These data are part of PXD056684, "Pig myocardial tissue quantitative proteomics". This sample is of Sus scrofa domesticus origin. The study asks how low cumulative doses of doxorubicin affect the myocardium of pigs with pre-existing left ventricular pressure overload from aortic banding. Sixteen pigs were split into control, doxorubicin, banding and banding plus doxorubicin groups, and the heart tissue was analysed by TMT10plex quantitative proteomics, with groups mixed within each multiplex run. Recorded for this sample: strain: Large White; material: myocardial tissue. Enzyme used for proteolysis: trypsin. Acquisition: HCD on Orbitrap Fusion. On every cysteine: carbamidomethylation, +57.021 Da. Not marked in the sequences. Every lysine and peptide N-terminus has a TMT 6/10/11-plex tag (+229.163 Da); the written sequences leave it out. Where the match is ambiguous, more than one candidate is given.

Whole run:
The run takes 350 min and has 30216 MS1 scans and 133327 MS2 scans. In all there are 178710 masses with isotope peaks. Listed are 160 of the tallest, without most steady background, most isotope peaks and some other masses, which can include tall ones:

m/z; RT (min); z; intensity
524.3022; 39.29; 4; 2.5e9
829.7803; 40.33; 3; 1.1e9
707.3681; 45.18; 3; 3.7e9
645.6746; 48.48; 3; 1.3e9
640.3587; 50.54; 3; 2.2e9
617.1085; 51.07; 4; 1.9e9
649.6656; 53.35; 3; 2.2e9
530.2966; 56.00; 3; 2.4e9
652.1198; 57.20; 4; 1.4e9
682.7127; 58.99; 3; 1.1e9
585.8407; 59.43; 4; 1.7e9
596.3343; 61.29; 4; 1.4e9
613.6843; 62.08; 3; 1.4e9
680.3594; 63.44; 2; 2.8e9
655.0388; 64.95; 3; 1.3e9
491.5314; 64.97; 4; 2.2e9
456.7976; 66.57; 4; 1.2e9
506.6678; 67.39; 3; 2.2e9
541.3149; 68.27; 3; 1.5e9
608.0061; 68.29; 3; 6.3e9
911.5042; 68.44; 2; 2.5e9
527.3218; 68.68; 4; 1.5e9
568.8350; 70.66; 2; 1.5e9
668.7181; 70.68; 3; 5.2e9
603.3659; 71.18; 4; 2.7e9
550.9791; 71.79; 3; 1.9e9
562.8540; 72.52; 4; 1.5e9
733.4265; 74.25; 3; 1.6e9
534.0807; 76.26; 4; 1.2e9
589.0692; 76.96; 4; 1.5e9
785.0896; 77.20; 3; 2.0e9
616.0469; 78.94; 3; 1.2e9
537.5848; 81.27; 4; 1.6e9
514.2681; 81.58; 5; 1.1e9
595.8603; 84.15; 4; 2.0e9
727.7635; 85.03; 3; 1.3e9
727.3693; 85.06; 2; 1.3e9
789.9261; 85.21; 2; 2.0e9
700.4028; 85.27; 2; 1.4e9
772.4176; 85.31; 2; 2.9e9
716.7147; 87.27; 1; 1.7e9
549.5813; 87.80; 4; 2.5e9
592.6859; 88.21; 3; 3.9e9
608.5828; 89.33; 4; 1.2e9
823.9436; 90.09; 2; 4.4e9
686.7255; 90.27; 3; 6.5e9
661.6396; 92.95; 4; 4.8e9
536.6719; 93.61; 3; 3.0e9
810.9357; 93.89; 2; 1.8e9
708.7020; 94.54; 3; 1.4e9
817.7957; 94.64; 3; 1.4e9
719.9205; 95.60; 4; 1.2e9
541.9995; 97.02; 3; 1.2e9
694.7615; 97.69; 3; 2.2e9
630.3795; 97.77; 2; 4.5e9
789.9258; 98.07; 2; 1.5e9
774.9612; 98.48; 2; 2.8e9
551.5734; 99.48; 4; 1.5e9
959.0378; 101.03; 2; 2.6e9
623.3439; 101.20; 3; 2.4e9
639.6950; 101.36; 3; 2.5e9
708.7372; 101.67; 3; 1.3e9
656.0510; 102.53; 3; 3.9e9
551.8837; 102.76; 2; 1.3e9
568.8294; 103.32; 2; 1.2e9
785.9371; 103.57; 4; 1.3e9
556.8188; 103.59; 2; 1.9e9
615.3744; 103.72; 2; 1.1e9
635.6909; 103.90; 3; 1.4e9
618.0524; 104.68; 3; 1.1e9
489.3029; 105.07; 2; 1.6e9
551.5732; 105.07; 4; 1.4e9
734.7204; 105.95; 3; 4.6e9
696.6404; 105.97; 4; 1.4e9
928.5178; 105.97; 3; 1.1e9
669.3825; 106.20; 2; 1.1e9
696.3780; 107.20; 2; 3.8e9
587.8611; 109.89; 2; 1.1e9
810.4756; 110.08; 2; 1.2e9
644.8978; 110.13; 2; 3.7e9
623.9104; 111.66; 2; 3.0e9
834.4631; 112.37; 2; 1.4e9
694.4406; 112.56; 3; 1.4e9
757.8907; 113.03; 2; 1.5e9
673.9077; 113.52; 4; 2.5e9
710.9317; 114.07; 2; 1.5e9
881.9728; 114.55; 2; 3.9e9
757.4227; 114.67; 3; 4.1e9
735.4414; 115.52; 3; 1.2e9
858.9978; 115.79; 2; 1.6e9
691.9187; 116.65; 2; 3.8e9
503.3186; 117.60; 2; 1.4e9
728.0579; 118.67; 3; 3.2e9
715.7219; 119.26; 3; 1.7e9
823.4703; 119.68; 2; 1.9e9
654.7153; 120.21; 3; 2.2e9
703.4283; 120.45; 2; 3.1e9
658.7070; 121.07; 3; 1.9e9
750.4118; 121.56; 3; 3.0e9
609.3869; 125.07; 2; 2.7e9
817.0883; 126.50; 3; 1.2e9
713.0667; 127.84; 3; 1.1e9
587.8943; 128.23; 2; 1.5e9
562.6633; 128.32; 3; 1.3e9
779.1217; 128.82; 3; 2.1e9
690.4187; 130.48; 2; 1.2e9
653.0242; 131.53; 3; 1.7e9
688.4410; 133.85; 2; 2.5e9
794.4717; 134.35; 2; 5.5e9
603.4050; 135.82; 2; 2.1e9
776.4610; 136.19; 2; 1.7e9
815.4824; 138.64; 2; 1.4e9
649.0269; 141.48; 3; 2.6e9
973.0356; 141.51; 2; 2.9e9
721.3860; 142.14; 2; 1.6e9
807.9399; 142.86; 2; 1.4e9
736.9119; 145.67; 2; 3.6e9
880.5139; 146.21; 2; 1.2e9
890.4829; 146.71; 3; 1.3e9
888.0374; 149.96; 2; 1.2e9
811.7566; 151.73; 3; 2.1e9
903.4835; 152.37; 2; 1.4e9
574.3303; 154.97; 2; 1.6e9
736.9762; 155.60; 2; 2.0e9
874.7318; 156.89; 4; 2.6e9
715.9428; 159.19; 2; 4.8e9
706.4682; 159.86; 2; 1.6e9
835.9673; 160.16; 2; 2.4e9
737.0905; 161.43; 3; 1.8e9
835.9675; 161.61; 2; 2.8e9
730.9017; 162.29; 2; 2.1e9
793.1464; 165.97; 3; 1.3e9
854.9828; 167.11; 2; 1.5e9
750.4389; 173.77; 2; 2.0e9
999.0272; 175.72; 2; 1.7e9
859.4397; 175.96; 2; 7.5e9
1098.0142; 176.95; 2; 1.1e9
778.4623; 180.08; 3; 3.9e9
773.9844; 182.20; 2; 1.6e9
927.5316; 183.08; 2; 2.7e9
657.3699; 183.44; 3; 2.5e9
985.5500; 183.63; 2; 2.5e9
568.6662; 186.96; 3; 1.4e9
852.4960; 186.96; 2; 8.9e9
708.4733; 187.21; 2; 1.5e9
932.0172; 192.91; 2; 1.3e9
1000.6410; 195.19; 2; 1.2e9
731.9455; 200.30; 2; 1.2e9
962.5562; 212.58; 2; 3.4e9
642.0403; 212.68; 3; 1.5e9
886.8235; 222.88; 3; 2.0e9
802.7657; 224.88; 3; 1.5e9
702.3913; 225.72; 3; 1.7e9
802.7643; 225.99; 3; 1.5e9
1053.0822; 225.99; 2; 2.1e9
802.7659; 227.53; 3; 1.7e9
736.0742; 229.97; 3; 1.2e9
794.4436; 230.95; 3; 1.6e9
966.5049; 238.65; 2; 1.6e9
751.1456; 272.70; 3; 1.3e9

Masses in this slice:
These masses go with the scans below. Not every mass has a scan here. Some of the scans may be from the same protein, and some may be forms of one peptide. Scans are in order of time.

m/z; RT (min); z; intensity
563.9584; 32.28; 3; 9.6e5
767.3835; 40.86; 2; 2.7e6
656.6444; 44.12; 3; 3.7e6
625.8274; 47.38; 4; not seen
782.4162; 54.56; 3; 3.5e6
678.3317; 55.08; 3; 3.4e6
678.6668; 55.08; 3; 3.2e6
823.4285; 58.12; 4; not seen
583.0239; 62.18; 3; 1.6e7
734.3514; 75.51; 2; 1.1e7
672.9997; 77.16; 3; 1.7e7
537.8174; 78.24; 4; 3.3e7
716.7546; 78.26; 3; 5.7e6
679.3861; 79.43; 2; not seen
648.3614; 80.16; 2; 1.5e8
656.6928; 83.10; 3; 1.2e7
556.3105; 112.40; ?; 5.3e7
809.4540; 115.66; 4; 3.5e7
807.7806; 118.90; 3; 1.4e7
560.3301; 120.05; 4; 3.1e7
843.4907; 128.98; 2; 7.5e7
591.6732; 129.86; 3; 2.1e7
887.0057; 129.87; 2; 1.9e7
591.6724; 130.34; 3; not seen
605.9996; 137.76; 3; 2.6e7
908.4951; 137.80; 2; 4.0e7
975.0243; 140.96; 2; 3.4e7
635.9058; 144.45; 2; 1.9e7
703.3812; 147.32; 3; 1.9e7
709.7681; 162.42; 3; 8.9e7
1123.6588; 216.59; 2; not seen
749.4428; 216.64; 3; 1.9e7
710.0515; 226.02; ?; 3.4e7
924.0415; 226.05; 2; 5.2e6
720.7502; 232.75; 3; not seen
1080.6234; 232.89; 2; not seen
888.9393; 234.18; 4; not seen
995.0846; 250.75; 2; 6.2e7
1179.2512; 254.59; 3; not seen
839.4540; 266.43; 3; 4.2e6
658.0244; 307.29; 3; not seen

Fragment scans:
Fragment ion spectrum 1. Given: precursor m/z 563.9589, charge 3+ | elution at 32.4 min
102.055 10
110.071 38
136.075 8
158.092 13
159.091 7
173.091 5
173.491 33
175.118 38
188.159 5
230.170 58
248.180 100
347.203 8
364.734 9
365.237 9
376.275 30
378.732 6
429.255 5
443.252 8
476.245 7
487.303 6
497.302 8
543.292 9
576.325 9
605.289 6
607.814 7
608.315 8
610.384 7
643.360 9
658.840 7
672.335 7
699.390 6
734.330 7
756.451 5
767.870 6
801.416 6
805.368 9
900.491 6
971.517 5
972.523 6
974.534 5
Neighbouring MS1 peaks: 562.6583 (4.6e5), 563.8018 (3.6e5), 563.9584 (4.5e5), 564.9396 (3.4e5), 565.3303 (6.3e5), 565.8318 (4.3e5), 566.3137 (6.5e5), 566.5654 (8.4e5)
Assignments:
175.118  y1+
347.203  y3+
476.245  y4+
605.289  y5+
734.330  y6+
805.368  y7+
756.451  b4+
378.732  b4++
443.252  b5++
543.292  b7++
607.814  b8++
672.335  b9++
158.092  y1-NH3+
497.302  b2-NH3+
610.384  b3-NH3+
102.055  imm E
230.170  intact tag
608.315  b8++ 13C
Putative peptide: RQLEEAEEEATR
Certainty: 99%
Source protein: Myosin-10 (A0A480HB69)

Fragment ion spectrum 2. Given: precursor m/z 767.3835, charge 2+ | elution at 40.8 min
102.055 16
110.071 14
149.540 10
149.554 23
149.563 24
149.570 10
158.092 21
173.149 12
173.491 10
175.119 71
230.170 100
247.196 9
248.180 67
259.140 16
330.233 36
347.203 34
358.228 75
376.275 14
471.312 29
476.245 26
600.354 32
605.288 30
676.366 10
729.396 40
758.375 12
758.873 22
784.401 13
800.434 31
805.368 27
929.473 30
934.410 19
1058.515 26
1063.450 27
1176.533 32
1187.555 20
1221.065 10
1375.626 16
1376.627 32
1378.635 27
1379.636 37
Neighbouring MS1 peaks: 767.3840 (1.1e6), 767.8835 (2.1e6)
Compared with scan 1, this peptide measures about 156.10 Da lighter. Shared peaks include scan 1's y1+, y3+, y4+, y5+ and y7+. Shifted by that mass: scan 1's b4+ to 600.354 (b3+ here).
Assignments:
175.119  y1+
347.203  y3+
476.245  y4+
605.288  y5+
805.368  y7+
934.410  y8+
1063.450  y9+
1176.533  y10+
358.228  b1+
471.312  b2+
600.354  b3+
729.396  b4+
800.434  b5+
929.473  b6+
1058.515  b7+
1187.555  b8+
158.092  y1-NH3+
259.140  y2-NH3+
330.233  a1+
758.375  precursor-H2O++
758.873  precursor-NH3++
102.055  imm E
230.170  intact tag
Putative peptide: QLEEAEEEATR
Certainty: 99%
Source protein: Myosin-10 (A0A480HB69)

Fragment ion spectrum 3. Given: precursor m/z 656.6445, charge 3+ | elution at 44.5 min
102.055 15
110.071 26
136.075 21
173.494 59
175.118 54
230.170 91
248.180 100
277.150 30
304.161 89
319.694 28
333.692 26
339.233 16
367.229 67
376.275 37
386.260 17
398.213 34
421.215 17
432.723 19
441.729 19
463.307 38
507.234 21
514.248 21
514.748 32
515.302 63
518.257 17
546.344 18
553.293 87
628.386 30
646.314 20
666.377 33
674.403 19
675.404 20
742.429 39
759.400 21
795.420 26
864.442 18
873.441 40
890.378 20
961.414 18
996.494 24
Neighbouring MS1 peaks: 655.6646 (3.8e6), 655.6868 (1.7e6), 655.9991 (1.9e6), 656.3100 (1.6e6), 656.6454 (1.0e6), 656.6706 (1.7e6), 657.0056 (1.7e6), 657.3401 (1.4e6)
Assignments:
175.118  y1+
507.234  y4+
386.260  b2+
515.302  b3+
628.386  b4+
742.429  b5+
890.378  y8-CH4SO+
961.414  y9-CH4SO+
102.055  imm E
230.170  intact tag
Putative peptide: GVEINAEAGNM[+15.9949]EATCR as its M+1 isotope
Certainty: 85%
Other possibilities: none of these (prob. 15%)
Source protein: Sarcoglycan delta (SGCD, A0A4X1TY11)

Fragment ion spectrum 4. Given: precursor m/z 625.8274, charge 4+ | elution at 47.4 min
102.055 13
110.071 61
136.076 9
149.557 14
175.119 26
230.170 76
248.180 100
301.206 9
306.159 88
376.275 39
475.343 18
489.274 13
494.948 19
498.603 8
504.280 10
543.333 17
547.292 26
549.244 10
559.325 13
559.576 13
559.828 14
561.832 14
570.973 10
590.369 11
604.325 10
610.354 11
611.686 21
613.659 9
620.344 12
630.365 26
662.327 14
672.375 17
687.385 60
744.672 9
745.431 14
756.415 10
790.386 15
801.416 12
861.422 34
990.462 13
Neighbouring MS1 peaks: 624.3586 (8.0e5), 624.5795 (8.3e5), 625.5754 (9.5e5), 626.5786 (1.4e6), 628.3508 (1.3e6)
Assignments:
175.119  y1+
306.159  y2+
549.244  y4+
662.327  y5+
790.386  y6+
861.422  y7+
990.462  y8+
301.206  b1+
543.333  b3+
672.375  b4+
801.416  b5+
630.365  b7++
687.385  b8++
504.280  b9+++
547.292  b10+++
570.973  b11+++
613.659  b12+++
102.055  imm E
110.071  imm H
230.170  intact tag
Putative peptide: ALEEETKNHEAQIQDMR
Certainty: 99%
Source protein: Myosin-10 (A0A480HB69)

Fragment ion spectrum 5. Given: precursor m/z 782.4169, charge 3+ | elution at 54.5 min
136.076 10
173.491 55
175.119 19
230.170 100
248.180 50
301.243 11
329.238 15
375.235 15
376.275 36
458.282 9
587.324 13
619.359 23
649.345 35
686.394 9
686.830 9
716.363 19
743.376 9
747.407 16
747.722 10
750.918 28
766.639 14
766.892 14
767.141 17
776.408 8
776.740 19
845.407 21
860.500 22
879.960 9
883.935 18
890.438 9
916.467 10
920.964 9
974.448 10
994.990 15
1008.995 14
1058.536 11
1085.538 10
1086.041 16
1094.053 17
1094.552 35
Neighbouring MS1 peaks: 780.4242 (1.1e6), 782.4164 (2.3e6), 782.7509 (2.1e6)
Assignments:
376.275  y1+
619.359  y3+
860.500  y5+
686.394  y9++
750.918  y10++
879.960  y12++
1008.995  y14++
329.238  b1+
458.282  b2+
587.324  b3+
716.363  b4+
845.407  b5+
974.448  b6+
686.830  b9++
743.376  b10++
920.964  b13++
301.243  a1+
776.408  precursor-H2O+++
776.740  precursor-NH3+++
230.170  intact tag
Putative peptide: VEEEEERNQILQNEK
Certainty: 99%
Source protein: Myosin-10 (A0A480HB69)

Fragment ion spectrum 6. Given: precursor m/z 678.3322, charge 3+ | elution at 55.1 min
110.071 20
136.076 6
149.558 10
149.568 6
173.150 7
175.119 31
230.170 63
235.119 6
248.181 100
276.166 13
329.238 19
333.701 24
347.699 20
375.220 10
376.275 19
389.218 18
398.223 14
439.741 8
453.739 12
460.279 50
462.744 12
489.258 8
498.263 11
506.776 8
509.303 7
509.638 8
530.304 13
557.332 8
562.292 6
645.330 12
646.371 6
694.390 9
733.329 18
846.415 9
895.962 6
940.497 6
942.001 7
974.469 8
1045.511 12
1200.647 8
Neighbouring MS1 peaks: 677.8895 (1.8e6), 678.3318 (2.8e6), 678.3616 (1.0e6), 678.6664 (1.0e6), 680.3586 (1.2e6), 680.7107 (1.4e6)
Assignments:
175.119  y1+
276.166  y2+
329.238  b1+
460.279  b2+
557.332  b3+
694.390  b4+
347.699  b4++
398.223  b5++
462.744  b6++
498.263  b7++
562.292  b8++
733.329  y6-CH4SO+
846.415  y7-CH4SO+
974.469  y8-CH4SO+
1045.511  y9-CH4SO+
389.218  b5-H2O++
453.739  b6-H2O++
489.258  b7-H2O++
110.071  imm H
230.170  intact tag
Putative peptide: VMPHTEAQIM[+15.9949]NMETR
Certainty: 60%
Other possibilities: VMPHTEAQIMNM[+15.9949]ETR (prob. 35%)
Localization is not certain.
Source protein: Medium-chain acyl-CoA ligase ACSF2, mitochondrial (ACSF2, A0A8D1GYE4)

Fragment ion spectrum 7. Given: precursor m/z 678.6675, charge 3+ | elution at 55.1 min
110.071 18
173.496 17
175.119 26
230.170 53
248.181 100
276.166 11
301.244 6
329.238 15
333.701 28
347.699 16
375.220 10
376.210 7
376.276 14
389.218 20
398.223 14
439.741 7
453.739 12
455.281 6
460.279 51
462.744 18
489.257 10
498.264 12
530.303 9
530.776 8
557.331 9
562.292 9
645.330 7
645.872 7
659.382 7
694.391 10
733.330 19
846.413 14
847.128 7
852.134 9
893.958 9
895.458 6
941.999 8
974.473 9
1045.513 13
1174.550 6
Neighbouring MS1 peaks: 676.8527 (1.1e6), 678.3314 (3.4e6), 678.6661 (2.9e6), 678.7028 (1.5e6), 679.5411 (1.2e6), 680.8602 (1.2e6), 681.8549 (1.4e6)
Assignments:
175.119  y1+
276.166  y2+
329.238  b1+
460.279  b2+
557.331  b3+
694.391  b4+
347.699  b4++
398.223  b5++
462.744  b6++
498.264  b7++
562.292  b8++
733.330  y6-CH4SO+
846.413  y7-CH4SO+
974.473  y8-CH4SO+
1045.513  y9-CH4SO+
1174.550  y10-CH4SO+
389.218  b5-H2O++
453.739  b6-H2O++
489.257  b7-H2O++
301.244  a1+
110.071  imm H
230.170  intact tag
Putative peptide: VMPHTEAQIM[+15.9949]NMETR as its M+1 isotope
Certainty: 55%
Other possibilities: VMPHTEAQIMNM[+15.9949]ETR as its M+1 isotope (prob. 40%)
Localization is not certain.
Source protein: Medium-chain acyl-CoA ligase ACSF2, mitochondrial (ACSF2, A0A8D1GYE4)

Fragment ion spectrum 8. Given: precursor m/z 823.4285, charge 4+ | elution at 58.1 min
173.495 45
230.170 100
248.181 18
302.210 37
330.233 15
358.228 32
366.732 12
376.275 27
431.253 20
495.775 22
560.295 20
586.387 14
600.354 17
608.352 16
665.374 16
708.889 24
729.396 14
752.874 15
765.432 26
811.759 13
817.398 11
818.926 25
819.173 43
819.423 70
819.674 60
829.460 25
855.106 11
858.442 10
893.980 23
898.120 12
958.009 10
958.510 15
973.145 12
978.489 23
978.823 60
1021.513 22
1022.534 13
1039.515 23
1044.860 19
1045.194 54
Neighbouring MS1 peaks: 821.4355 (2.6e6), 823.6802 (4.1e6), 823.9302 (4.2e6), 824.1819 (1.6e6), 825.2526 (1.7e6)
Assignments:
376.275  y1+
302.210  y3++
366.732  y4++
431.253  y5++
495.775  y6++
560.295  y7++
752.874  y10++
817.398  y11++
811.759  y16+++
978.489  y20+++
358.228  b1+
600.354  b3+
729.396  b4+
858.442  b5+
608.352  b6++
665.374  b7++
708.889  b8++
765.432  b9++
829.460  b10++
893.980  b11++
958.009  b12++
586.387  y3-NH3+
330.233  a1+
818.926  precursor-H2O++++
819.173  precursor-NH3++++
230.170  intact tag
819.423  precursor-NH3++++ 13C
819.674  precursor-NH3++++ 13C2
958.510  b12++ 13C
978.823  y20+++ 13C
Putative peptide: QLEEEKNSLQEQQEEEEEARK
Certainty: 99%
Source protein: Myosin-10 (A0A480HB69)

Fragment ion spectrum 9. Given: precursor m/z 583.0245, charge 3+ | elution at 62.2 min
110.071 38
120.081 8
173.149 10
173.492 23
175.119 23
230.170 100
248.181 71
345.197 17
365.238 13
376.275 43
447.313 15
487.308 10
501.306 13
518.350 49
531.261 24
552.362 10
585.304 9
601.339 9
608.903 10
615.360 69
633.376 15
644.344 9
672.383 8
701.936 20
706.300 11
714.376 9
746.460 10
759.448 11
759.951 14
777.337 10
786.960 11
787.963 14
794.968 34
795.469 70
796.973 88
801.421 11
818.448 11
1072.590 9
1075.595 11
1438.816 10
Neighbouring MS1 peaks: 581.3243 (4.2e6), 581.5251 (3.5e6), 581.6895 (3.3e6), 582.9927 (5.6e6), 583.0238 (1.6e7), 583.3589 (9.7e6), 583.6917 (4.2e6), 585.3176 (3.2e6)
Assignments:
376.275  y1+
447.313  y2+
518.350  y3+
633.376  y4+
746.460  y5+
552.362  y6++
608.903  y7++
701.936  y9++
345.197  b1+
531.261  b3+
644.344  b4+
501.306  b5++
615.360  b7++
230.170  intact tag
Putative peptide: DGEIKLDAAK
Certainty: 99%
Source protein: Sarcoglycan delta (SGCD, A0A4X1TY11)

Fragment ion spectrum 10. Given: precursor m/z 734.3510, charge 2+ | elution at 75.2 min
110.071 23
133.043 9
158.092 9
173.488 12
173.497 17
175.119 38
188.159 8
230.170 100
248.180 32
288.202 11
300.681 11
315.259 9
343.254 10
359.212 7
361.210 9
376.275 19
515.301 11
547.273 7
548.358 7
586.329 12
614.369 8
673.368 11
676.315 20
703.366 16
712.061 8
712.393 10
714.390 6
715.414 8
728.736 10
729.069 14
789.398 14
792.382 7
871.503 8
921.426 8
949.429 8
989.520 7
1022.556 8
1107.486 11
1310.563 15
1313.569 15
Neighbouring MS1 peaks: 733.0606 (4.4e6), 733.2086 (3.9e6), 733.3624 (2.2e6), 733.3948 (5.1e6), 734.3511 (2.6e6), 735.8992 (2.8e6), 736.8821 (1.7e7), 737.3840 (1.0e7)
Assignments:
175.119  y1+
288.202  y2+
792.382  y6+
921.426  y7+
1107.486  y9+
361.210  b1+
547.273  b3+
676.315  b4+
789.398  b5+
949.429  b6+
158.092  y1-NH3+
133.043  imm C(cam)
230.170  intact tag
Putative peptide: MGEEICACIR
Certainty: 99%
Source protein: Medium-chain acyl-CoA ligase ACSF2, mitochondrial (ACSF2, A0A8D1GYE4)

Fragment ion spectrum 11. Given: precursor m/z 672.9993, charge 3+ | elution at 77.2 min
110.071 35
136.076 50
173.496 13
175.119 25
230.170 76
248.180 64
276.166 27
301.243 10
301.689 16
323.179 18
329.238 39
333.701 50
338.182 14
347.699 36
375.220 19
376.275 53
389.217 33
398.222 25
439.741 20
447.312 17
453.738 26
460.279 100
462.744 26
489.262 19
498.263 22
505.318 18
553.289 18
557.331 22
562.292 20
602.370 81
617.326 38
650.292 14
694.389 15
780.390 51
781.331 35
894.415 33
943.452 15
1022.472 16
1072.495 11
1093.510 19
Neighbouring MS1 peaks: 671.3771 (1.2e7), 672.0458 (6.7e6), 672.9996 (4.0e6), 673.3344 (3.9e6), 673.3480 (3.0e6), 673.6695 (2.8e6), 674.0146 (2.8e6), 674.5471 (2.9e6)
Assignments:
175.119  y1+
276.166  y2+
650.292  y5+
781.331  y6+
894.415  y7+
1022.472  y8+
1093.510  y9+
329.238  b1+
460.279  b2+
557.331  b3+
694.389  b4+
347.699  b4++
398.222  b5++
462.744  b6++
498.263  b7++
562.292  b8++
389.217  b5-H2O++
453.738  b6-H2O++
489.262  b7-H2O++
553.289  b8-H2O++
301.243  a1+
110.071  imm H
230.170  intact tag
Putative peptide: VMPHTEAQIMNMETR
Certainty: 99%
Source protein: Medium-chain acyl-CoA ligase ACSF2, mitochondrial (ACSF2, A0A8D1GYE4)

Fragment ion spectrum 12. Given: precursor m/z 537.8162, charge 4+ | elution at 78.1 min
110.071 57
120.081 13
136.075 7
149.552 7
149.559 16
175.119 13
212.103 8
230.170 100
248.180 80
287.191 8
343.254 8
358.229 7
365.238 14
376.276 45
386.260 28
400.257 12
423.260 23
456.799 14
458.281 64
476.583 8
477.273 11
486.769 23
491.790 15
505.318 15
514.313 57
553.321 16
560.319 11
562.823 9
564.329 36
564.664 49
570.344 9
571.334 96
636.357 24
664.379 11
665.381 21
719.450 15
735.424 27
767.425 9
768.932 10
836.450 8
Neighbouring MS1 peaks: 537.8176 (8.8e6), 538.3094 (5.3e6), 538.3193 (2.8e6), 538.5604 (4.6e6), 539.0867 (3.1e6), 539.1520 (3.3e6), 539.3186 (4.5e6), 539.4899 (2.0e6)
Assignments:
376.276  y1+
505.318  y2+
719.450  y4+
564.329  y10+++
343.254  b1+
458.281  b2+
477.273  b8+++
230.170  intact tag
564.664  y10+++ 13C
Putative peptide: LDLRDDKDTIEK
Certainty: 90%
Source protein: small monomeric GTPase (RAC1, A0A4X1TUT7)

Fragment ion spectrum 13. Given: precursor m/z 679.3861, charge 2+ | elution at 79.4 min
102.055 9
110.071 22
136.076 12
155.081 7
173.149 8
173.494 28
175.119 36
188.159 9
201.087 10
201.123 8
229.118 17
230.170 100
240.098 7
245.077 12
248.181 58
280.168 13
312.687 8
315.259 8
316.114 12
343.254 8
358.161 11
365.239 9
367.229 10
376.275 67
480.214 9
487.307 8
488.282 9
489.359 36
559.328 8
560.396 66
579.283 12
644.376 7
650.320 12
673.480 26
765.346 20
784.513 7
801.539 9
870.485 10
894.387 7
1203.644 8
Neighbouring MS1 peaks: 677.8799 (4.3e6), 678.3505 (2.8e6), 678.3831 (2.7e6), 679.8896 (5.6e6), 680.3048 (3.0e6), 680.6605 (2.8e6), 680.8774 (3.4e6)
Assignments:
175.119  y1+
488.282  y4+
343.254  b1+
870.485  b6+
315.259  a1+
230.170  intact tag
Putative peptide: INLQGDVVDR
Certainty: 90%
Source protein: Alpha-adducin (ADD1, A0A4X1SWJ4)

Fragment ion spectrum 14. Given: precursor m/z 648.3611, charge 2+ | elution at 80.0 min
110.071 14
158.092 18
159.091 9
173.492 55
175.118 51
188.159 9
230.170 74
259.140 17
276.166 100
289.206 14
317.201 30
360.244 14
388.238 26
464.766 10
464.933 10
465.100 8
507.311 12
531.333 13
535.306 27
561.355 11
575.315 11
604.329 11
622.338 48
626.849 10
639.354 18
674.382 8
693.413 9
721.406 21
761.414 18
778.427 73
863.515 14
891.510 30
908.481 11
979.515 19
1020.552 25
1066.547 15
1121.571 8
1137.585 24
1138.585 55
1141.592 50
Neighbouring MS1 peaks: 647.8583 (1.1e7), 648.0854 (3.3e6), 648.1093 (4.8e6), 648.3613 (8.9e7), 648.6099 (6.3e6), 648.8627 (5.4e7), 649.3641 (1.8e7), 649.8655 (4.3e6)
Assignments:
175.118  y1+
276.166  y2+
575.315  y5+
674.382  y6+
761.414  y7+
908.481  y8+
979.515  y9+
317.201  b1+
388.238  b2+
535.306  b3+
622.338  b4+
721.406  b5+
778.427  b6+
891.510  b7+
1020.552  b8+
158.092  y1-NH3+
259.140  y2-NH3+
604.329  b4-H2O+
289.206  a1+
360.244  a2+
507.311  a3+
693.413  a5+
863.515  a7+
639.354  precursor-H2O++
230.170  intact tag
Putative peptide: SAFSVGLETR
Certainty: 99%
Source protein: Adiponectin, C1Q and collagen domain containing (ADIPOQ, A0A8D1XIV2)

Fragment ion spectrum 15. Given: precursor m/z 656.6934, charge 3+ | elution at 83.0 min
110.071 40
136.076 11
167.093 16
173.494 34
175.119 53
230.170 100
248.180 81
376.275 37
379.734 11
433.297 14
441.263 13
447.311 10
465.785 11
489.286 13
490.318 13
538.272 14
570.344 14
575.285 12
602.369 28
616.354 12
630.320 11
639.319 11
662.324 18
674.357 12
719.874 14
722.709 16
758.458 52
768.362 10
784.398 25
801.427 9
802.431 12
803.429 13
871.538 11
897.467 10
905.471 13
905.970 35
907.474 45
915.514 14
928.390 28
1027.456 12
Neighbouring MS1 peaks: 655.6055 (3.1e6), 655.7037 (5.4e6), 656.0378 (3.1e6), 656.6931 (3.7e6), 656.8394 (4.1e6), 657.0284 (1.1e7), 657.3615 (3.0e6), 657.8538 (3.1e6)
Assignments:
175.119  y1+
441.263  y4++
575.285  b3+
674.357  b4+
897.467  b11++
136.076  imm Y
230.170  intact tag
Putative peptide: TDEVIGQDKWYR
Certainty: 90%
Source protein: Medium-chain acyl-CoA ligase ACSF2, mitochondrial (ACSF2, A0A8D1GYE4)
Probably mixed in: TTGLVGLAVCETPHER, charge 3, m/z 657.02; its peaks: b3+ 489.286, y4+ 538.272, b4+ 602.369, y5+ 639.319, b6+ 758.458, y6+ 768.362, b7+ 871.538, y7+ 928.390, y8+ 1027.456

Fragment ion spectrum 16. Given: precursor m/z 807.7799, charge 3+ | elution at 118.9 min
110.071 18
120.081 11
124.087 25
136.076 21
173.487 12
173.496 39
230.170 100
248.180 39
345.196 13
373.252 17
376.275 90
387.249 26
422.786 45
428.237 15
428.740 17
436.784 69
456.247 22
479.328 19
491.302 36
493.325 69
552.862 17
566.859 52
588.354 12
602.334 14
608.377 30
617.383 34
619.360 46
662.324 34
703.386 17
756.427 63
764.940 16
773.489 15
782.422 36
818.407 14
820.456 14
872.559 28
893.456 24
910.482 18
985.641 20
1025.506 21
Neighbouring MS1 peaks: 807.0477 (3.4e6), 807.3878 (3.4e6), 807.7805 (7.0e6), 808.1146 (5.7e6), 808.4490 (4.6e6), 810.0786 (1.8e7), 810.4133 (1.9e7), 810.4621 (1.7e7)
Assignments:
376.275  y1+
491.302  y2+
619.360  y3+
782.422  y4+
910.482  y5+
1025.506  y6+
345.196  b1+
773.489  b3+
387.249  b3++
872.559  b4+
436.784  b4++
985.641  b5+
493.325  b5++
566.859  b6++
617.383  b7++
756.427  b9++
820.456  b10++
602.334  y3-NH3+
893.456  y5-NH3+
608.377  b7-H2O++
120.081  imm F
136.076  imm Y
230.170  intact tag
Putative peptide: DKAVLFTYDQYQDK
Certainty: 99%
Source protein: Adiponectin, C1Q and collagen domain containing (ADIPOQ, A0A8D1XIV2)

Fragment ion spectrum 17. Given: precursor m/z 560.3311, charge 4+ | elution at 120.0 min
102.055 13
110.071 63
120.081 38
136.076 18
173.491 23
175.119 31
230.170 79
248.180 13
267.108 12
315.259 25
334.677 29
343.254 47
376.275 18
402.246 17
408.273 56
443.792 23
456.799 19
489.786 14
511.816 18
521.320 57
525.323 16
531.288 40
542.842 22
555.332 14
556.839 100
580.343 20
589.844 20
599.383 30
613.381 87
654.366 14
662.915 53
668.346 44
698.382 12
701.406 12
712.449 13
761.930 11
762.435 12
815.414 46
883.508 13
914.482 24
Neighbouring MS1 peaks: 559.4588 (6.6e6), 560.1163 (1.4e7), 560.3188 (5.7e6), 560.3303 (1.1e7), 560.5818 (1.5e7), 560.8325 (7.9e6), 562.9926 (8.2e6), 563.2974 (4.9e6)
Assignments:
175.119  y1+
402.246  y3+
531.288  y4+
668.346  y5+
334.677  y5++
815.414  y6+
914.482  y7+
343.254  b1+
555.332  b3+
456.799  b4++
521.320  b5++
556.839  b6++
613.381  b7++
662.915  b8++
712.449  b9++
315.259  a1+
267.108  internal HE
883.508  internal PDKEAL
102.055  imm E
110.071  imm H
120.081  imm F
230.170  intact tag
Putative peptide: IPDKEALVVFHENIR
Certainty: 99%
Source protein: Medium-chain acyl-CoA ligase ACSF2, mitochondrial (ACSF2, A0A8D1GYE4)

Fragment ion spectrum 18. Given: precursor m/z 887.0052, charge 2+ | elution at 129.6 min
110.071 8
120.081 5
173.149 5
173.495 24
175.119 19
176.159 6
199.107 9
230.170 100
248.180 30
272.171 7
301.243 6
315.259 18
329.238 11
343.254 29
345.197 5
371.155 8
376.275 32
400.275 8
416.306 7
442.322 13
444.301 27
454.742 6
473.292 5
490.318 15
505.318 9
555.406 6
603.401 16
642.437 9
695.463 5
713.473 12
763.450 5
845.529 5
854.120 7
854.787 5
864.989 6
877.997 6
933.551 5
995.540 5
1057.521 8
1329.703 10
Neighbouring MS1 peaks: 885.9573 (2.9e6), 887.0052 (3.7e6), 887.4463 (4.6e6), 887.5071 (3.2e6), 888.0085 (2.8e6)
Assignments:
376.275  y1+
490.318  y2+
603.401  y3+
845.529  y5+
1329.703  y9+
343.254  b1+
444.301  b2+
1057.521  b7+
473.292  y2-NH3+
315.259  a1+
416.306  a2+
877.997  precursor-H2O++
230.170  intact tag
Putative peptide: LTPEEEEILNK
Certainty: 99%
Source protein: 40S ribosomal protein S8 (RPS8, A0A4X1W9D1)

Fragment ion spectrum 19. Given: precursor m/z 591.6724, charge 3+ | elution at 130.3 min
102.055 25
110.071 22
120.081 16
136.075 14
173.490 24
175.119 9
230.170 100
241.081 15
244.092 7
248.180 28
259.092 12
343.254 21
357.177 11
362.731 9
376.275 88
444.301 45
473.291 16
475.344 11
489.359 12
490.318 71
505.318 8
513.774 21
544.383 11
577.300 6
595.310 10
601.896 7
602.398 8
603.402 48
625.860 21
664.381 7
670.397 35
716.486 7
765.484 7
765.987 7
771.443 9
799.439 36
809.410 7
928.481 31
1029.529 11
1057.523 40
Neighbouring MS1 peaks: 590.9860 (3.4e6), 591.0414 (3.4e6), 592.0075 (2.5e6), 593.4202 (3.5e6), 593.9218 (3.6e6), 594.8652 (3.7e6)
Same neutral mass as scan 18, at another charge. Shared peaks include scan 18's b1+, b2+, b7+, y1+, y2+ and y3+.
Assignments:
376.275  y1+
490.318  y2+
603.402  y3+
716.486  y4+
343.254  b1+
444.301  b2+
670.397  b4+
799.439  b5+
928.481  b6+
1057.523  b7+
473.291  y2-NH3+
771.443  a5+
1029.529  a7+
241.081  internal EE-H2O
259.092  internal EE
102.055  imm E
230.170  intact tag
Putative peptide: LTPEEEEILNK
Certainty: 99%
Source protein: 40S ribosomal protein S8 (RPS8, A0A4X1W9D1)

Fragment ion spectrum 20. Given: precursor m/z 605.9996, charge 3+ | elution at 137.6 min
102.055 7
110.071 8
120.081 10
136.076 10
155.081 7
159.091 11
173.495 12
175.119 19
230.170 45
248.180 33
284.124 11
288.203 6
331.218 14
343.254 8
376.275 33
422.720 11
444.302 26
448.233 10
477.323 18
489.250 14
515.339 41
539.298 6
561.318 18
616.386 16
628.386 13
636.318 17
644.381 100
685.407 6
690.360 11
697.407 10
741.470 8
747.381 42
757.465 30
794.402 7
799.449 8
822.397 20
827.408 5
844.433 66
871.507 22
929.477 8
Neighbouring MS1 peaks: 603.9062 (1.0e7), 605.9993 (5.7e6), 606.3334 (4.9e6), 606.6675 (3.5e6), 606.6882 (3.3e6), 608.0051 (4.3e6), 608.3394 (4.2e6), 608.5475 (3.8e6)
Assignments:
175.119  y1+
288.203  y2+
448.233  y3+
561.318  y4+
690.360  y5+
747.381  y6+
844.433  y7+
422.720  y7++
331.218  b1+
444.302  b2+
515.339  b3+
644.381  b4+
757.465  b5+
871.507  b6+
827.408  y7-NH3+
616.386  a4+
155.081  internal PG
284.124  internal PGE
102.055  imm E
230.170  intact tag
Putative peptide: TLAELNTPGELCIR
Certainty: 99%
Source protein: Medium-chain acyl-CoA ligase ACSF2, mitochondrial (ACSF2, A0A8D1GYE4)

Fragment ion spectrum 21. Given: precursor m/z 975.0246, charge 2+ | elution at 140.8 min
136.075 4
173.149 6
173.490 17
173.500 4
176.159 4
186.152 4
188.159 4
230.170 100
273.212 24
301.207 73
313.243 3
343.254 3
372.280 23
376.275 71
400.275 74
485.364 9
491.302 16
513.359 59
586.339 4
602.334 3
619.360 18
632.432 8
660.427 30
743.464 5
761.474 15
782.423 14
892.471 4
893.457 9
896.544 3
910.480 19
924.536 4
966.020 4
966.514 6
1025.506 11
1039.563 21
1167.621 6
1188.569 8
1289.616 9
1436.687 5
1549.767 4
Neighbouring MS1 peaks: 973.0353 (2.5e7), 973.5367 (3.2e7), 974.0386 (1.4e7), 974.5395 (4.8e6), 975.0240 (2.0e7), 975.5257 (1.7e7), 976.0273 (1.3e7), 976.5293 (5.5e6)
Against scan 16, this peptide measures about 472.28 Da lighter. Shared peaks include scan 16's y1+, y2+, y3+, y4+, y5+ and y6+. Shifted by that mass: scan 16's b3+ to 301.207 (b1+ here), b4+ to 400.275 (b2+ here), b5+ to 513.359 (b3+ here).
Assignments:
376.275  y1+
491.302  y2+
619.360  y3+
782.423  y4+
910.480  y5+
1025.506  y6+
1188.569  y7+
1289.616  y8+
1436.687  y9+
1549.767  y10+
301.207  b1+
400.275  b2+
513.359  b3+
660.427  b4+
761.474  b5+
924.536  b6+
1039.563  b7+
1167.621  b8+
602.334  y3-NH3+
892.471  y5-H2O+
893.457  y5-NH3+
743.464  b5-H2O+
273.212  a1+
372.280  a2+
485.364  a3+
632.432  a4+
896.544  a6+
966.020  precursor-H2O++
966.514  precursor-NH3++
136.075  imm Y
230.170  intact tag
Putative peptide: AVLFTYDQYQDK
Certainty: 99%
Source protein: Adiponectin, C1Q and collagen domain containing (ADIPOQ, A0A8D1XIV2)

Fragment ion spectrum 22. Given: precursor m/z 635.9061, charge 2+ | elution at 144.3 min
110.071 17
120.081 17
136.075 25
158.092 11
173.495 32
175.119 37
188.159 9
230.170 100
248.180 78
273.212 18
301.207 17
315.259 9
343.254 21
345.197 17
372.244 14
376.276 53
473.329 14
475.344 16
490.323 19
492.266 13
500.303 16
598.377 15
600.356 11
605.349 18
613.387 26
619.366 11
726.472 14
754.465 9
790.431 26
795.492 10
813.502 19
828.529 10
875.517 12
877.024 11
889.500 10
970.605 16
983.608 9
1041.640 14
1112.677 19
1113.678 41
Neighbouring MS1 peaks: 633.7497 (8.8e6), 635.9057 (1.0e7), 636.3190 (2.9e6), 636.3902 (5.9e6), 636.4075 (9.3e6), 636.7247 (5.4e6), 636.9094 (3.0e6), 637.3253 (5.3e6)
Assignments:
175.119  y1+
828.529  y8+
970.605  y10+
301.207  b1+
372.244  b2+
500.303  b4+
613.387  b5+
726.472  b6+
813.502  b7+
983.608  b9+
158.092  y1-NH3+
795.492  b7-H2O+
273.212  a1+
230.170  intact tag
Putative peptide: AAAGLLSIGLR
Certainty: 99%
Source protein: Medium-chain acyl-CoA ligase ACSF2, mitochondrial (ACSF2, A0A8D1GYE4)

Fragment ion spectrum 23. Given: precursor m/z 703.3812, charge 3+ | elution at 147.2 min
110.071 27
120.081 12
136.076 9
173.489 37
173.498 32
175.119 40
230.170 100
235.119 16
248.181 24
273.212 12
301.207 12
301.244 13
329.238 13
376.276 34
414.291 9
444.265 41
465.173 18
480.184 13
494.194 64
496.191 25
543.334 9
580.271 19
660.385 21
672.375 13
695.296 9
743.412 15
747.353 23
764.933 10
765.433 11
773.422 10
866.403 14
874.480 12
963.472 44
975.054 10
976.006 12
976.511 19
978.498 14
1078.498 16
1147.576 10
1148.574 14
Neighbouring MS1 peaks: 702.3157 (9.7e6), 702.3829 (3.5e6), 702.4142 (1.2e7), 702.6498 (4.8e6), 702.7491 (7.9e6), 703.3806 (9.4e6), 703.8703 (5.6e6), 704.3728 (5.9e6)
Assignments:
175.119  y1+
580.271  y4+
695.296  y5+
301.207  b1+
414.291  b2+
543.334  b3+
672.375  b4+
743.412  b5+
764.933  b10++
273.212  a1+
120.081  imm F
230.170  intact tag
765.433  b10++ 13C
Putative peptide: ALEEALEAKDEFER
Certainty: 99%
Source protein: Myosin-10 (A0A480HB69)
Probably mixed in: VDGMDILCVR, charge 2, m/z 703.87; its peaks: b2+ 444.265, y5+ 660.385, b5+ 747.353, y8+ 963.472, y9+ 1078.498

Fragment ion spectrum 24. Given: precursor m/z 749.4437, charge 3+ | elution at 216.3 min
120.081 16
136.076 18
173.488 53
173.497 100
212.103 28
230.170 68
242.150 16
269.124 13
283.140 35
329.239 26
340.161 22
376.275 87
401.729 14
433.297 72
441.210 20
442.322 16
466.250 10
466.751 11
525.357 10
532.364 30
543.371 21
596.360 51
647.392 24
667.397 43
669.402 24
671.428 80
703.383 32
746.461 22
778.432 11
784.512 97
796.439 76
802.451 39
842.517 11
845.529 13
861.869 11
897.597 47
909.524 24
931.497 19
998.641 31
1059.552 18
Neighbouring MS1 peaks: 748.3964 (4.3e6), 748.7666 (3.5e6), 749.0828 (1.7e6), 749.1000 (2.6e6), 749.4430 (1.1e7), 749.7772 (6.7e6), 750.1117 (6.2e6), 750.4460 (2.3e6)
Assignments:
376.275  y1+
433.297  y2+
596.360  y3+
667.397  y4+
796.439  y5+
909.524  y6+
329.239  b1+
442.322  b2+
543.371  b3+
671.428  b4+
784.512  b5+
897.597  b6+
998.641  b7+
778.432  y5-H2O+
525.357  b3-H2O+
212.103  internal PN
242.150  internal QL
269.124  internal GPN
283.140  internal PNA
340.161  internal GPNA
136.076  imm Y
230.170  intact tag
Putative peptide: VLTQLITGPNAIEAYGK
Certainty: 99%
Source protein: Sarcoglycan delta (SGCD, A0A4X1TY11)

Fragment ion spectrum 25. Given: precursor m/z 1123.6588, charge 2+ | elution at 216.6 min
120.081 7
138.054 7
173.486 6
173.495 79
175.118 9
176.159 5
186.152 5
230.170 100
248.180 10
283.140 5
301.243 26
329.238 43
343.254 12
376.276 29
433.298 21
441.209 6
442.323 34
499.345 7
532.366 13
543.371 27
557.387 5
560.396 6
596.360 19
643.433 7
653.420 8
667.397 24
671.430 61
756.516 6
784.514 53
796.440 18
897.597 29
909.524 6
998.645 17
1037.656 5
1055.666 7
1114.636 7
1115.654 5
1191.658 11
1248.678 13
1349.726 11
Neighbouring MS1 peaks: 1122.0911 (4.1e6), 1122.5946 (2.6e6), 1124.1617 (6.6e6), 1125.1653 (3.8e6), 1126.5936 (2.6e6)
The same neutral mass as scan 24, in a different charge state and at about the same time. The peaks in common include that scan's b6+, b7+, y1+, y2+, y3+, y4+, y5+ and y6+.
Assignments:
376.276  y1+
433.298  y2+
596.360  y3+
667.397  y4+
796.440  y5+
909.524  y6+
1191.658  y9+
1248.678  y10+
1349.726  y11+
329.238  b1+
442.323  b2+
543.371  b3+
671.430  b4+
784.514  b5+
897.597  b6+
998.645  b7+
1055.666  b8+
653.420  b4-H2O+
1037.656  b8-H2O+
301.243  a1+
643.433  a4+
756.516  a5+
283.140  internal PNA
230.170  intact tag
Putative peptide: VLTQLITGPNAIEAYGK
Certainty: 99%
Source protein: Sarcoglycan delta (SGCD, A0A4X1TY11)

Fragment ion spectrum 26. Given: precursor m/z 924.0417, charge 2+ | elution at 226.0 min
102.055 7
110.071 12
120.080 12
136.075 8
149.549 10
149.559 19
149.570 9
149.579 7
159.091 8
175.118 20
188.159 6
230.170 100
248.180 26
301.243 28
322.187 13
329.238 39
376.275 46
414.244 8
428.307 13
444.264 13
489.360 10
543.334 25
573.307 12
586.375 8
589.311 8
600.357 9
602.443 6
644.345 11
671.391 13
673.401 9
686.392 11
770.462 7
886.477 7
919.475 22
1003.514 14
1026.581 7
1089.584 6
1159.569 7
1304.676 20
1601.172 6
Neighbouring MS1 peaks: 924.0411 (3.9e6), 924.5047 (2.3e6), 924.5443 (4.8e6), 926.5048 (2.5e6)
Assignments:
376.275  y1+
489.360  y2+
602.443  y3+
329.238  b1+
444.264  b2+
573.307  b3+
686.392  b4+
1003.514  b7+
301.243  a1+
102.055  imm E
230.170  intact tag
Putative peptide: VDELTTDLEILK
Certainty: 99%
Source protein: Dynactin subunit 1 (DCTN1, A0A287B8J2)

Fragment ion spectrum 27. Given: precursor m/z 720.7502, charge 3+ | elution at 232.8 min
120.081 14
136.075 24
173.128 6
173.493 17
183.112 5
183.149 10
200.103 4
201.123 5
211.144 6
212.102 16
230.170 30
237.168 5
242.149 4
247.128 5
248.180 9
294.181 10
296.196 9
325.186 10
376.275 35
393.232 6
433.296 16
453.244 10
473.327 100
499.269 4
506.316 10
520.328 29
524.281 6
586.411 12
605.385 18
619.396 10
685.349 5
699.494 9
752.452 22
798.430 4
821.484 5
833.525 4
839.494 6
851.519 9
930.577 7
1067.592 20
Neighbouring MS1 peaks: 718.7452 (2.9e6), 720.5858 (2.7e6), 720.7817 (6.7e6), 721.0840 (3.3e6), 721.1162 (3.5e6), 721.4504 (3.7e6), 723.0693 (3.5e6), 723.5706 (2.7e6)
Assignments:
376.275  y1+
433.296  y2+
520.328  y3+
619.396  y4+
833.525  y6+
930.577  y7+
393.232  b1+
506.316  b2+
605.385  b3+
752.452  b4+
851.519  b5+
1067.592  b7+
173.128  internal VT-CO
183.112  internal VT-H2O
183.149  internal PL-CO
201.123  internal VT
211.144  internal PL
120.081  imm F
136.075  imm Y
230.170  intact tag
Putative peptide: YIVFVTDYPLTVSGK
Certainty: 99%
Source protein: Medium-chain acyl-CoA ligase ACSF2, mitochondrial (ACSF2, A0A8D1GYE4)

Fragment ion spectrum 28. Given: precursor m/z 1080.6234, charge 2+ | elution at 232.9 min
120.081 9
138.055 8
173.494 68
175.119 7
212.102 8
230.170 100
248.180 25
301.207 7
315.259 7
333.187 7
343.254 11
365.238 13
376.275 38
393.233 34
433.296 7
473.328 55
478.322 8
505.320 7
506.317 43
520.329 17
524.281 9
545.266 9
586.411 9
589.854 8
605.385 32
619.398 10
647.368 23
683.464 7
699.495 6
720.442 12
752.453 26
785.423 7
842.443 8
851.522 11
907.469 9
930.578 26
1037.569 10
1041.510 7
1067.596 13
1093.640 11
Same neutral mass as scan 27, in a different charge state and at about the same time. Recurring here: scan 27's b4+, b5+, b7+, y1+, y2+, y3+, y4+ and y7+.
Assignments:
376.275  y1+
433.296  y2+
520.329  y3+
619.398  y4+
720.442  y5+
930.578  y7+
1093.640  y8+
393.233  b1+
506.317  b2+
605.385  b3+
752.453  b4+
851.522  b5+
1067.596  b7+
365.238  a1+
478.322  a2+
120.081  imm F
230.170  intact tag
Putative peptide: YIVFVTDYPLTVSGK
Certainty: 99%
Source protein: Medium-chain acyl-CoA ligase ACSF2, mitochondrial (ACSF2, A0A8D1GYE4)

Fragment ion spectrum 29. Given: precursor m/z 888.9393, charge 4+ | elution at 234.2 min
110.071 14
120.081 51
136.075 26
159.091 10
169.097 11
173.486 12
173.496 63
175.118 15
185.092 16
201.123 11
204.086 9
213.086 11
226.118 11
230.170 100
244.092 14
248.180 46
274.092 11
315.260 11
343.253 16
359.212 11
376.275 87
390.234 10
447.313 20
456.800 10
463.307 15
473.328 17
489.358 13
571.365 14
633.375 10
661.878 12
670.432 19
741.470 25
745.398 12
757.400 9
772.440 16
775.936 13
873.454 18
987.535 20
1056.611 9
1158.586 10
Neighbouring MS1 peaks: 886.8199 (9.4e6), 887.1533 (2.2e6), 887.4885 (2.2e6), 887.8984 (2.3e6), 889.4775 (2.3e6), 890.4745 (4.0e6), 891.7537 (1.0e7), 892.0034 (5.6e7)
Assignments:
376.275  y1+
633.375  y3+
359.212  b1+
571.365  b3+
670.432  b4+
741.470  b5+
1158.586  y8-CH4SO+
120.081  imm F
136.075  imm Y
230.170  intact tag
Putative peptide: ELVVAYGTTENSPVTFMNFPEDTM[+15.9949]EQK as its M+1 isotope
Certainty: 45%
Other possibilities: ELVVAYGTTENSPVTFM[+15.9949]NFPEDTMEQK as its M+1 isotope (prob. 5%); none of these (prob. 50%)
Localization is not certain.
Source protein: Medium-chain acyl-CoA ligase ACSF2, mitochondrial (ACSF2, A0A8D1GYE4), if the peptide is right

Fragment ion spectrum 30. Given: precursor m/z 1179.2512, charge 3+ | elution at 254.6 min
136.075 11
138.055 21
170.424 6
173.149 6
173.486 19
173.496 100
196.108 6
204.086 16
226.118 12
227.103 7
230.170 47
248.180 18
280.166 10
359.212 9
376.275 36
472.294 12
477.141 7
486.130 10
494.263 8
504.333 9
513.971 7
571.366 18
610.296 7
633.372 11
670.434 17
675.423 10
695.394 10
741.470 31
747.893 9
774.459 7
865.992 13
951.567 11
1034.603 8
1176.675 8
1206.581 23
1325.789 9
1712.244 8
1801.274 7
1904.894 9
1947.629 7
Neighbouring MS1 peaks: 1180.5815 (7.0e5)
Assignments:
376.275  y1+
504.333  y2+
633.372  y3+
1206.581  y8+
359.212  b1+
472.294  b2+
571.366  b3+
670.434  b4+
741.470  b5+
136.075  imm Y
230.170  intact tag
Putative peptide: ELVVAYGTTENSPVTFMNFPEDTMEQK
Certainty: 90%
Source protein: Medium-chain acyl-CoA ligase ACSF2, mitochondrial (ACSF2, A0A8D1GYE4)

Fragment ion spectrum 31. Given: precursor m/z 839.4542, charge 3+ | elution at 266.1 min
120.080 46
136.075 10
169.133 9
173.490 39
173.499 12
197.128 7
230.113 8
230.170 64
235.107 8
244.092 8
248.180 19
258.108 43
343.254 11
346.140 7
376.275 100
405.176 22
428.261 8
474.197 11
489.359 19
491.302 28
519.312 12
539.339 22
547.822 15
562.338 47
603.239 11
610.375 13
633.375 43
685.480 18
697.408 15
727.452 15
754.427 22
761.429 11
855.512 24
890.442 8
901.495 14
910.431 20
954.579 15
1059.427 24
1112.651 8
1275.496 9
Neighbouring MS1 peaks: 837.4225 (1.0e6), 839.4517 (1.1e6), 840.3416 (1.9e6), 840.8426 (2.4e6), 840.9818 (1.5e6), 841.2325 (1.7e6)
Assignments:
376.275  y1+
539.339  y2+
610.375  y3+
697.408  y4+
754.427  y5+
901.495  y6+
343.254  b1+
727.452  b5+
855.512  b6+
954.579  b7+
1112.651  b9+
120.080  imm F
136.075  imm Y
230.170  intact tag
Putative peptide: IVGLDQVTGMAETAFGSAYK
Certainty: 99%
Source protein: Myosin-10 (A0A480HB69)

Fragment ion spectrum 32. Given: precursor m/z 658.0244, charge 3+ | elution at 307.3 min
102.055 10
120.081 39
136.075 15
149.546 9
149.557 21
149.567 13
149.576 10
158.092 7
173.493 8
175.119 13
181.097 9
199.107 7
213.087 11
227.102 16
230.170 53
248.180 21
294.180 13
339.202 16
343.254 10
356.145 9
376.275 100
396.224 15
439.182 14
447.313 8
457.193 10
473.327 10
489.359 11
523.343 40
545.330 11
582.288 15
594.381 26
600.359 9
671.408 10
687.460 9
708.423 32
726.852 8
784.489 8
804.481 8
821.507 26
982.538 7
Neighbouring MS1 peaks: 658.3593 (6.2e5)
Assignments: no assignments
Putative peptide: unassigned

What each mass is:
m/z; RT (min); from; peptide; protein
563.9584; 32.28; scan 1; RQLEEAEEEATR; Myosin-10 (A0A480HB69)
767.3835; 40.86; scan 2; QLEEAEEEATR; Myosin-10 (A0A480HB69)
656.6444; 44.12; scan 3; GVEINAEAGNM[+15.9949]EATCR as its M+1 isotope; SGCD
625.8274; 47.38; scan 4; ALEEETKNHEAQIQDMR; Myosin-10 (A0A480HB69)
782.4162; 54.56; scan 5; VEEEEERNQILQNEK; Myosin-10 (A0A480HB69)
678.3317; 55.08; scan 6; VMPHTEAQIM[+15.9949]NMETR (site uncertain); ACSF2
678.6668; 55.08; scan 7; VMPHTEAQIM[+15.9949]NMETR as its M+1 isotope (site uncertain); ACSF2
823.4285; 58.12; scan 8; QLEEEKNSLQEQQEEEEEARK; Myosin-10 (A0A480HB69)
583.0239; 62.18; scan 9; DGEIKLDAAK; SGCD
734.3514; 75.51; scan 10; MGEEICACIR; ACSF2
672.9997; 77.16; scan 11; VMPHTEAQIMNMETR; ACSF2
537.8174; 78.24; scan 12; LDLRDDKDTIEK; RAC1
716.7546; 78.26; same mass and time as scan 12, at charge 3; LDLRDDKDTIEK; RAC1
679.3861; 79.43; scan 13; INLQGDVVDR; ADD1
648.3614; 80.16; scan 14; SAFSVGLETR; ADIPOQ
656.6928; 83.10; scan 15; TDEVIGQDKWYR; ACSF2
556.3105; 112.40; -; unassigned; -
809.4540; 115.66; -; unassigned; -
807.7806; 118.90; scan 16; DKAVLFTYDQYQDK; ADIPOQ
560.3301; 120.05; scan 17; IPDKEALVVFHENIR; ACSF2
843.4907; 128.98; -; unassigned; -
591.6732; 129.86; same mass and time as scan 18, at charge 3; LTPEEEEILNK; RPS8
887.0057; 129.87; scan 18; LTPEEEEILNK; RPS8
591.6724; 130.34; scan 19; LTPEEEEILNK; RPS8
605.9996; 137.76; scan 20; TLAELNTPGELCIR; ACSF2
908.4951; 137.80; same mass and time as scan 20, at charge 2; TLAELNTPGELCIR; ACSF2
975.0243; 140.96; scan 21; AVLFTYDQYQDK; ADIPOQ
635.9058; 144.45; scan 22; AAAGLLSIGLR; ACSF2
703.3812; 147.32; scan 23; ALEEALEAKDEFER; Myosin-10 (A0A480HB69)
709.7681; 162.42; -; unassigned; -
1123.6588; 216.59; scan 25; VLTQLITGPNAIEAYGK; SGCD
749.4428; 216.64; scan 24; VLTQLITGPNAIEAYGK; SGCD
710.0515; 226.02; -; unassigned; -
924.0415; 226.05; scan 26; VDELTTDLEILK; DCTN1
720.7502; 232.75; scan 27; YIVFVTDYPLTVSGK; ACSF2
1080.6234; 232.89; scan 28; YIVFVTDYPLTVSGK; ACSF2
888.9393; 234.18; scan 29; ELVVAYGTTENSPVTFMNFPEDTM[+15.9949]EQK as its M+1 isotope (only a guess); ACSF2, if the peptide is right
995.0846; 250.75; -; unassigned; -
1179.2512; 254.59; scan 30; ELVVAYGTTENSPVTFMNFPEDTMEQK; ACSF2
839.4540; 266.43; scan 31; IVGLDQVTGMAETAFGSAYK; Myosin-10 (A0A480HB69)
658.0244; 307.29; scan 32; unassigned; -

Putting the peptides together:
- Scans 1, 2, 4, 5, 8, 23 and 31: 7 peptides of Myosin-10 (A0A480HB69). These scans cover residues 618-637, 924-938, 1175-1191, 1333-1353, 1484-1497 and 1877-1888 of its 2044 residues.
- Scans 3, 9, 24 and 25: 3 peptides of Sarcoglycan delta (SGCD, A0A4X1TY11). These scans cover residues 121-137, 207-222 and 231-240 of its 290 residues.
- Scans 6, 7, 10, 11, 15, 17, 20, 22, 27, 28 and 30: 8 peptides of Medium-chain acyl-CoA ligase ACSF2, mitochondrial (ACSF2, A0A8D1GYE4). These scans cover residues 211-225, 238-248, 529-555, 562-590, 605-616, 674-683 and 711-725 of its 741 residues. Scan 29 may belong here too.
- Scans 14, 16 and 21: 3 peptides of Adiponectin, C1Q and collagen domain containing (ADIPOQ, A0A8D1XIV2). These scans cover residues 201-210 and 267-280 of its 332 residues.